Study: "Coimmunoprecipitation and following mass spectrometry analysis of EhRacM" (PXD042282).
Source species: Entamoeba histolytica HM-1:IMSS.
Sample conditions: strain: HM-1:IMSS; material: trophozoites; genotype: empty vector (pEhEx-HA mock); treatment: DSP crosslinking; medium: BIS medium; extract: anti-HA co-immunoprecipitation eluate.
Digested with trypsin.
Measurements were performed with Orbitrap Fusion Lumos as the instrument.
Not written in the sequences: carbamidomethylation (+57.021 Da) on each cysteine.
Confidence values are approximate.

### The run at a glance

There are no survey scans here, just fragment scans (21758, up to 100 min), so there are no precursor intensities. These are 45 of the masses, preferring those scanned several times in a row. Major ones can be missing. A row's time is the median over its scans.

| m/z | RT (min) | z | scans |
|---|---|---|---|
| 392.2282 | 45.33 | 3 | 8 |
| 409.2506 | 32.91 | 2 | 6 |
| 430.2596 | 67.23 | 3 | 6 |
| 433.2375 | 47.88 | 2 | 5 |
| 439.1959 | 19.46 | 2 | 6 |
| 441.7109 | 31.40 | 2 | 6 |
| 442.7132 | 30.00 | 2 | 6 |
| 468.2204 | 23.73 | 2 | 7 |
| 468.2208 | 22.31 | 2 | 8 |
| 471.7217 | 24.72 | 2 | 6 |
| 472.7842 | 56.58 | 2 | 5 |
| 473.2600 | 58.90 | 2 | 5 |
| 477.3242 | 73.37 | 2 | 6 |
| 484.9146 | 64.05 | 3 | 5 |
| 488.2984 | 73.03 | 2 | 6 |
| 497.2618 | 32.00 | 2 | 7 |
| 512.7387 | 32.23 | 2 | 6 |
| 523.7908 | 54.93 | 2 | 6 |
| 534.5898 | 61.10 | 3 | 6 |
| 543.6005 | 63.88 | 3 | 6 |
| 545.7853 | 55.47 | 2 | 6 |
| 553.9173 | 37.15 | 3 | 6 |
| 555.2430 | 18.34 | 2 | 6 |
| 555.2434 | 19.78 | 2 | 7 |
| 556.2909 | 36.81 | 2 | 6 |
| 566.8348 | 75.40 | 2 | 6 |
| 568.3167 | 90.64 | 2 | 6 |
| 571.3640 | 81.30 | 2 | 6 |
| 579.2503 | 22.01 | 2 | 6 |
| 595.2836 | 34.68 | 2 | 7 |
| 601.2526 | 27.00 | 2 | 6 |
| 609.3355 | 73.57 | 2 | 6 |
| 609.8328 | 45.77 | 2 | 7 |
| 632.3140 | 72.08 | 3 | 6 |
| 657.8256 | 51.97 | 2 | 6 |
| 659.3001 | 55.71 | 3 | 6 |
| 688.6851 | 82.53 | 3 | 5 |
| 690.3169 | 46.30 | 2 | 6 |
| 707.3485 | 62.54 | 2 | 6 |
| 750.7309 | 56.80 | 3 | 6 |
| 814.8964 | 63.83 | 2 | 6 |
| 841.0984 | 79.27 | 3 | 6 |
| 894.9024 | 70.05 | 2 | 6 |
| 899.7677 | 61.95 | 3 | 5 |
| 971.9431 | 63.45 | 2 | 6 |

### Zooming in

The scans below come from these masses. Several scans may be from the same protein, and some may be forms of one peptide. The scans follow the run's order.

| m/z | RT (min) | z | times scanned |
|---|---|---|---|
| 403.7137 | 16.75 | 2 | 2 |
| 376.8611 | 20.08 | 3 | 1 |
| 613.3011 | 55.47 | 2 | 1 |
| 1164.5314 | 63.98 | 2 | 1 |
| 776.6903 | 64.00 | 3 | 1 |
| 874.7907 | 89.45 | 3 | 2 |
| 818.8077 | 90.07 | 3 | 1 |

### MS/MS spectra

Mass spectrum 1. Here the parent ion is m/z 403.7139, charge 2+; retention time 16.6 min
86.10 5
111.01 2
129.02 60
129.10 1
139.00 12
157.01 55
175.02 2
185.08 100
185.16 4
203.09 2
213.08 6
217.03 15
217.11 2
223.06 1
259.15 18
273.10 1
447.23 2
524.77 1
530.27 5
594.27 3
Peaks accounted for:
447.23,y4
594.27,y5
530.27,y5-64
185.16,a2
86.10,L/I immonium
Match: LVM[Oxidation]ASNR
Match confidence: 90%

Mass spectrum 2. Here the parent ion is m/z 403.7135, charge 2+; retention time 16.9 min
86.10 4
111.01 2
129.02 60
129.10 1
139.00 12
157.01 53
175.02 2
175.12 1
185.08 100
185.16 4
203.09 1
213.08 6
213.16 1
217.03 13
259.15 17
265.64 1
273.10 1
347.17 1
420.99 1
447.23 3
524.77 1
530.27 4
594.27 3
Peaks accounted for:
175.12,y1
447.23,y4
594.27,y5
347.17,y6^2
213.16,b2
530.27,y5-64
185.16,a2
86.10,L/I immonium
Match: LVM[Oxidation]ASNR
Match confidence: 90%

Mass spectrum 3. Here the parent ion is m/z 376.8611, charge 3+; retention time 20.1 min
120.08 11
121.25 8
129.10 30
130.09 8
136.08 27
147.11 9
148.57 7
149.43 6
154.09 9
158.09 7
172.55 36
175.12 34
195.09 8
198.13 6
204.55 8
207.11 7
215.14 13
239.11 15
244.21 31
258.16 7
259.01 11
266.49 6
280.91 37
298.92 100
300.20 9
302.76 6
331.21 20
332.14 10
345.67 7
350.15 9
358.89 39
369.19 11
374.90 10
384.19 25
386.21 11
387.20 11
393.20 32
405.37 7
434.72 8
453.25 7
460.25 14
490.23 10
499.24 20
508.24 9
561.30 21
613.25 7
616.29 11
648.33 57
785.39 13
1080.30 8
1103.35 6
Peaks accounted for:
175.12,y1
331.21,y3
460.25,y4
561.30,y5
648.33,y6
785.39,y7
393.20,y7^2
508.24,y9^2
158.09,y1-17
384.19,y7-18^2
434.72,y8-18^2
499.24,y9-18^2
215.14,a2
Match: LETHSTEGVR
Match confidence: 99%

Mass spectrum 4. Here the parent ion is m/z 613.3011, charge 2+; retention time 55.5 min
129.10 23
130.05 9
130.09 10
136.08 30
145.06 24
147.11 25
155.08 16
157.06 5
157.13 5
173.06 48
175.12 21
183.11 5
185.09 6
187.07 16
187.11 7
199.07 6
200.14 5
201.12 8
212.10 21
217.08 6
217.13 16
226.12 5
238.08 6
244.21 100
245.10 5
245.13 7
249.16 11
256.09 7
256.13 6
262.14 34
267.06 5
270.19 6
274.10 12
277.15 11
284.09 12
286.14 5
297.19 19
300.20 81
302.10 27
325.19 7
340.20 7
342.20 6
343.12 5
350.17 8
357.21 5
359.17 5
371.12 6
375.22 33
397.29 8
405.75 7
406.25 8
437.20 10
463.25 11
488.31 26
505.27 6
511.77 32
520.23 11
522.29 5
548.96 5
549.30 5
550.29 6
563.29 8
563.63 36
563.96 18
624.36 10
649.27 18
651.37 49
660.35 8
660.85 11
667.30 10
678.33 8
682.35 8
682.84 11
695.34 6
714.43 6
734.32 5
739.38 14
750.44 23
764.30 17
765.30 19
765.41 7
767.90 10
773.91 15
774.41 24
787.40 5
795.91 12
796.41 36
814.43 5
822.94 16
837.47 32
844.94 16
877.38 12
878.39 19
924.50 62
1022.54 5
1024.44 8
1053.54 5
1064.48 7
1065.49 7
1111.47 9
Peaks accounted for:
147.11,y1
262.14,y2
375.22,y3
488.31,y4
651.37,y5
750.44,y6
837.47,y7
924.50,y8
1053.54,y9
173.06,b2
302.10,b3
129.10,y1-18
130.09,y1-17
357.21,y3-18
284.09,b3-18
371.12,b4-18
145.06,a2
274.10,a3
342.20,internal LLD
350.17,internal SVY
437.20,internal SSVY
505.27,internal YLLD
136.08,Y immonium
Match: DGESSVYLLDK
Match confidence: 99%

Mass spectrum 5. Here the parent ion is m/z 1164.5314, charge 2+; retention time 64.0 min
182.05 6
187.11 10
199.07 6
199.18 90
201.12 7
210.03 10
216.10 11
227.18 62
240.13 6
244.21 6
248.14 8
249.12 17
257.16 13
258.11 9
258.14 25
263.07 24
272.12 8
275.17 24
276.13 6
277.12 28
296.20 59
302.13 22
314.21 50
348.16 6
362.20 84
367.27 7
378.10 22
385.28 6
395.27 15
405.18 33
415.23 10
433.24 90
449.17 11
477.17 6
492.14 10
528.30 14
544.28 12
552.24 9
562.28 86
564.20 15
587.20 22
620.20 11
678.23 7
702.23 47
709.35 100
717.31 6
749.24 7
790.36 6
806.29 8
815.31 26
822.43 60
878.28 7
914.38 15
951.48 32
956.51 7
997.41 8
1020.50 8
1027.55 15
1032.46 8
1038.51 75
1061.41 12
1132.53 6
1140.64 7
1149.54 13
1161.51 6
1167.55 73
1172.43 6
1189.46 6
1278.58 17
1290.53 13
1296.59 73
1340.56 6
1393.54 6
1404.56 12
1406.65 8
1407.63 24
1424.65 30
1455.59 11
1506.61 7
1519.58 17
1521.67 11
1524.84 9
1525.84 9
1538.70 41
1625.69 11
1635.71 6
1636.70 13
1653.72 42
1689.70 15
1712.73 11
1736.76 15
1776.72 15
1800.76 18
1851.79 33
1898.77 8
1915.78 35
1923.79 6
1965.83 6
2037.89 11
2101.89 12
Peaks accounted for:
275.17,y2
362.20,y3
433.24,y4
562.28,y5
709.35,y6
822.43,y7
951.48,y8
1038.51,y9
1167.55,y10
1296.59,y11
1424.65,y12
1538.70,y13
1653.72,y14
1800.76,y15
1915.78,y16
2101.89,y18
227.18,b2
314.21,b3
528.30,b5
790.36,b7
1032.46,b9
1161.51,b10
1506.61,b13
257.16,y2-18
258.14,y2-17
415.23,y4-18
544.28,y5-18
1020.50,y9-18
1149.54,y10-18
1278.58,y11-18
1406.65,y12-18
1407.63,y12-17
1521.67,y13-17
1635.71,y14-18
1636.70,y14-17
1736.76,y15-64
1851.79,y16-64
1898.77,y16-17
2037.89,y18-64
296.20,b3-18
395.27,b4-18
199.18,a2
1132.53,p-64^2
187.11,internal SV
201.12,internal IS
216.10,internal SQ
249.12,internal FE-28
258.11,internal QE
263.07,internal DM[Oxidation]
277.12,internal FE
302.13,internal SVD
348.16,internal FEA
378.10,internal DM[Oxidation]D
449.17,internal SVDM[Oxidation]
477.17,internal VDM[Oxidation]D
492.14,internal DM[Oxidation]DN
Match: IISVDM[Oxidation]DNQEESELFEASQK
Match confidence: 99%

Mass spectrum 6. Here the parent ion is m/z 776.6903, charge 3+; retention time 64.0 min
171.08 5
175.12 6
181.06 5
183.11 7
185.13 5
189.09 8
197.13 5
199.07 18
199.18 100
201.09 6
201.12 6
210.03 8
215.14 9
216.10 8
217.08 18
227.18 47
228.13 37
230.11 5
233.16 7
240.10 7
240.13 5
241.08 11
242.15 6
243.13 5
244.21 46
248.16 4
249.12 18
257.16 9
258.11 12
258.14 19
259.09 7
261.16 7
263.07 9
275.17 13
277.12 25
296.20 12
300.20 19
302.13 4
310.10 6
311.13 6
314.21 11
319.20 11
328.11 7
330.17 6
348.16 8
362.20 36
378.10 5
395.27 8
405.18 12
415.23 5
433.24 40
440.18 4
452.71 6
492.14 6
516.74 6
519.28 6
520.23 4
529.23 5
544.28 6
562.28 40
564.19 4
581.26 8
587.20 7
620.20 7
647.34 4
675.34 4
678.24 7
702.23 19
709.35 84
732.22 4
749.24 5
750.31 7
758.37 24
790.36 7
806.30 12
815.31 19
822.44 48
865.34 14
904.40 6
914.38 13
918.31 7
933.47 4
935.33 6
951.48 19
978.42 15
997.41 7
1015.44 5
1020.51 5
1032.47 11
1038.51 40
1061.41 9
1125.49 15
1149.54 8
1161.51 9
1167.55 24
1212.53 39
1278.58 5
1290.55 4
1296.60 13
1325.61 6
The same neutral mass as scan 5, at another charge and at about the same time. Recurring here: scan 5's y4, y5, y6, y7, y8, y9, y10 and y11.
Peaks accounted for:
275.17,y2
362.20,y3
433.24,y4
562.28,y5
709.35,y6
822.44,y7
951.48,y8
1038.51,y9
1167.55,y10
1296.60,y11
227.18,b2
314.21,b3
675.34,b6
790.36,b7
904.40,b8
1032.47,b9
1161.51,b10
1290.55,b11
257.16,y2-18
258.14,y2-17
415.23,y4-18
544.28,y5-18
933.47,y8-18
1020.51,y9-18
1149.54,y10-18
1278.58,y11-18
296.20,b3-18
395.27,b4-18
1015.44,b9-17
199.18,a2
647.34,a6
183.11,internal IS-18
189.09,internal ES-28
199.07,internal ES-18
201.09,internal EA
201.12,internal IS
215.14,internal EL-28
216.10,internal SQ
217.08,internal ES
230.11,internal QE-28
233.16,internal LF-28
240.10,internal QE-18
241.08,internal EE-18
243.13,internal EL
249.12,internal FE-28
258.11,internal QE
259.09,internal EE
261.16,internal LF
263.07,internal DM[Oxidation]
277.12,internal FE
302.13,internal SVD
330.17,internal SEL
348.16,internal FEA
378.10,internal DM[Oxidation]D
492.14,internal DM[Oxidation]DN
Match: IISVDM[Oxidation]DNQEESELFEASQK
Match confidence: 99%
Further peaks fit a co-eluting peptide: GVAISFIDTEEDEK [z=2] - b3 228.13, y4 520.23, y6 750.31, y7 865.34, y8 978.42, y9 1125.49, y10 1212.53, y11 1325.61

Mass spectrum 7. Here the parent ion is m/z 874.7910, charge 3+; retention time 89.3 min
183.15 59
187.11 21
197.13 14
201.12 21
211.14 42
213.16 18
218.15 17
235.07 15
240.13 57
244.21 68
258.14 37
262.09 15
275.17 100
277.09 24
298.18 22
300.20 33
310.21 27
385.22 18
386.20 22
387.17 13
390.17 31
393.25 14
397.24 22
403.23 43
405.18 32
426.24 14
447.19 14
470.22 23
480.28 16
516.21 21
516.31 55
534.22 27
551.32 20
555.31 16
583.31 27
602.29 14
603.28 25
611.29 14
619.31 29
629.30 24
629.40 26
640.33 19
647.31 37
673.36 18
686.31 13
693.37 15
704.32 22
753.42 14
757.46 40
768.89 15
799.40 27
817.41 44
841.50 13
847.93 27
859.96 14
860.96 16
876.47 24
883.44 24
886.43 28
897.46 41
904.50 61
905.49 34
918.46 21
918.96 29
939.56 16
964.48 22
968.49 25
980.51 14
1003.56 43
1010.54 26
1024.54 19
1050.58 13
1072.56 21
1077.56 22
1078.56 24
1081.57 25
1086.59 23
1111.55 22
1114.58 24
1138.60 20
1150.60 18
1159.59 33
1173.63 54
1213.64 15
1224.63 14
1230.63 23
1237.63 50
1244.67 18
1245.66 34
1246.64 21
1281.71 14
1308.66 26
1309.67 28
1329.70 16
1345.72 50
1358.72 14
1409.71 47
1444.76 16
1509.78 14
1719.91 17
Peaks accounted for:
218.15,y2
275.17,y3
403.23,y4
516.31,y5
629.40,y6
757.46,y7
1150.60,y10
1237.63,y11
619.31,y11^2
1308.66,y12
1409.71,y13
859.96,y16^2
258.14,b3
405.18,b4
534.22,b5
647.31,b6
704.32,b7
817.41,b8
1114.58,b11
1213.64,b12
201.12,y2-17
385.22,y4-18
386.20,y4-17
240.13,b3-18
387.17,b4-18
470.22,b5-64
516.21,b5-18
583.31,b6-64
629.30,b6-18
640.33,b7-64
686.31,b7-18
753.42,b8-64
799.40,b8-18
886.43,b9-18
1050.58,b11-64
1086.59,a11
298.18,internal ISP
310.21,internal PIV
390.17,internal LM[Oxidation]E
397.24,internal SPIV
447.19,internal M[Oxidation]ELG
1309.67,y12 iso1
Match: GSLM[Oxidation]ELGISPIVTASMVM[Dioxidation]QLLQGAK
Match confidence: 50%
Other contenders: GSLM[Oxidation]ELGISPIVTASM[Dioxidation]VMQLLQGAK 40%
The doubt is over which residue is modified.

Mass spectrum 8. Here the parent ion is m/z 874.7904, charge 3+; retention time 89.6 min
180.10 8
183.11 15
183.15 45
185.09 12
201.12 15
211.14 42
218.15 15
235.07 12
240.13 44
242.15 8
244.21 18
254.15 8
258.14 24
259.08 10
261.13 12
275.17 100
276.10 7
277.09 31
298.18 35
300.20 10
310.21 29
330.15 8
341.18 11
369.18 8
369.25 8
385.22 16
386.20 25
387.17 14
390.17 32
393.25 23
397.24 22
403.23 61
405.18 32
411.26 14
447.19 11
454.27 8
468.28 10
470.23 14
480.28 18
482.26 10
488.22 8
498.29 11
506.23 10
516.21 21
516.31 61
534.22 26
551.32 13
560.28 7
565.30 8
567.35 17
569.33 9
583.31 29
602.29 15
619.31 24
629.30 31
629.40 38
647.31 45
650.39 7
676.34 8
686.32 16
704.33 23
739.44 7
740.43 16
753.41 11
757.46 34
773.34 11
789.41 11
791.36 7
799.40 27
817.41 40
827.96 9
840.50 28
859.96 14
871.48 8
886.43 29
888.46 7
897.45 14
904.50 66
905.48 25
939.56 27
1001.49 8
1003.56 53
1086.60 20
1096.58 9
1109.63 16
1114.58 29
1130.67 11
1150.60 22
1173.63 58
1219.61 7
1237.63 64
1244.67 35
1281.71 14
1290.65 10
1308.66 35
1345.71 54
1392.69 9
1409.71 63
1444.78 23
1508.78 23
Peaks accounted for:
218.15,y2
275.17,y3
403.23,y4
516.31,y5
629.40,y6
757.46,y7
1150.60,y10
1237.63,y11
619.31,y11^2
1308.66,y12
1409.71,y13
1508.78,y14
859.96,y16^2
258.14,b3
405.18,b4
534.22,b5
647.31,b6
704.33,b7
817.41,b8
1001.49,b10
1114.58,b11
201.12,y2-17
385.22,y4-18
386.20,y4-17
740.43,y7-17
871.48,y8-17
1219.61,y11-18
1290.65,y12-18
1392.69,y13-17
240.13,b3-18
341.18,b4-64
387.17,b4-18
470.23,b5-64
516.21,b5-18
583.31,b6-64
629.30,b6-18
686.32,b7-18
753.41,b8-64
799.40,b8-18
886.43,b9-18
1096.58,b11-18
506.23,a5
676.34,a7
789.41,a8
183.15,internal PI-28
185.09,internal SP
211.14,internal PI
242.15,internal QL
259.08,internal M[Oxidation]E-18
261.13,internal LM[Oxidation]
277.09,internal M[Oxidation]E
298.18,internal ISP
310.21,internal PIV
390.17,internal LM[Oxidation]E
397.24,internal SPIV
411.26,internal ISPI
447.19,internal M[Oxidation]ELG
569.33,internal PIVTAS
Match: GSLM[Oxidation]ELGISPIVTASM[Dioxidation]VMQLLQGAK
Match confidence: 65%
Other contenders: GSLM[Oxidation]ELGISPIVTASMVM[Dioxidation]QLLQGAK 20%
The doubt is over which residue is modified.

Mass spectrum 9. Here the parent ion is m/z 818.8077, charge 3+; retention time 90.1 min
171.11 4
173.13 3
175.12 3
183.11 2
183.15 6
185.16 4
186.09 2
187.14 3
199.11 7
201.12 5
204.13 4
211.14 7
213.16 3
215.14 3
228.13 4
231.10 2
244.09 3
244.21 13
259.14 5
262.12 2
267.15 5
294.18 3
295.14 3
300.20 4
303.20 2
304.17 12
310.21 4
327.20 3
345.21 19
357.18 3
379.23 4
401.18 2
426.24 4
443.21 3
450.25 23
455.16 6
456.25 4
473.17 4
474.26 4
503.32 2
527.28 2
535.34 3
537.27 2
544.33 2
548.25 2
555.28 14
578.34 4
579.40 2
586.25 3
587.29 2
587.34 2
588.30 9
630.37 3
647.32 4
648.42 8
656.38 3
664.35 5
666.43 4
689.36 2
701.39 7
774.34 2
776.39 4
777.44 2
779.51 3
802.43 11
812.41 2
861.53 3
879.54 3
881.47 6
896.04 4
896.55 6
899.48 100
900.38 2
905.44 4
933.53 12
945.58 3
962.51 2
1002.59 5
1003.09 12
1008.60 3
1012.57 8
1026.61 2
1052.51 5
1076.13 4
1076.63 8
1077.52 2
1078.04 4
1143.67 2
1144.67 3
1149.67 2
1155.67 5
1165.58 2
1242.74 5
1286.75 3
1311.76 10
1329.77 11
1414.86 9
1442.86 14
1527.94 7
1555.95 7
Peaks accounted for:
345.21,y3
474.26,y4
588.30,y5
701.39,y6
802.43,y7
899.48,y8
450.25,y8^2
1012.57,y9
1311.76,y12
656.38,y12^2
896.04,y16^2
945.58,y17^2
1002.59,y18^2
1076.13,y19^2
1149.67,y20^2
304.17,b3
664.35,b6
777.44,b7
933.53,b8
1143.67,b10
1242.74,b11
1329.77,b12
1442.86,b13
1555.95,b14
327.20,y3-18
456.25,y4-18
881.47,y8-18
548.25,b5-17
647.32,b6-17
1414.86,a13
1527.94,a14
171.11,internal PT-28
173.13,internal SL-28
183.11,internal SL-18
183.15,internal PI-28
185.16,internal VI-28
187.14,internal TI-28
199.11,internal PT
201.12,internal SL
211.14,internal PI
213.16,internal VI
215.14,internal TI
228.13,internal IN
244.09,internal NE
262.12,internal FN
267.15,internal FF-28
295.14,internal FF
310.21,internal PIV
357.18,internal INE
426.24,internal PTIN
555.28,internal PTINE
896.55,y16^2 iso1
1076.63,y19^2 iso1
1144.67,b10 iso1
Match: GVFFNVIRPIVSLIPTINEPTK
Match confidence: 99%

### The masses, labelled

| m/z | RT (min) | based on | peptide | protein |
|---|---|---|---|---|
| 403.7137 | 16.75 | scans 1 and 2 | LVM[Oxidation]ASNR | Sec61 alpha subunit, putative (C4M1T1) |
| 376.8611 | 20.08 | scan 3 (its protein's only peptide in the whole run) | LETHSTEGVR | DEAD/DEAH box helicase, putative (C4LWM9) (rests on one peptide) |
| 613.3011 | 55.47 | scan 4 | DGESSVYLLDK | Sec61 alpha subunit, putative (C4M1T1) |
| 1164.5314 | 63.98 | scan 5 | IISVDM[Oxidation]DNQEESELFEASQK | Sec61 alpha subunit, putative (C4M1T1) |
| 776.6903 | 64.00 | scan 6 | IISVDM[Oxidation]DNQEESELFEASQK | Sec61 alpha subunit, putative (C4M1T1) |
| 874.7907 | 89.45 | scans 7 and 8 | GSLM[Oxidation]ELGISPIVTASM[Dioxidation]VMQLLQGAK (site uncertain) | Sec61 alpha subunit, putative (C4M1T1) |
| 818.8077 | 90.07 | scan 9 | GVFFNVIRPIVSLIPTINEPTK | Sec61 alpha subunit, putative (C4M1T1) |

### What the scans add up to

- Scans 1, 2, 4, 5, 6, 7, 8 and 9: 5 peptides of Sec61 alpha subunit, putative (EHI_164500, C4M1T1). These scans cover residues 2-23, 65-116 and 274-284 of its 344 residues.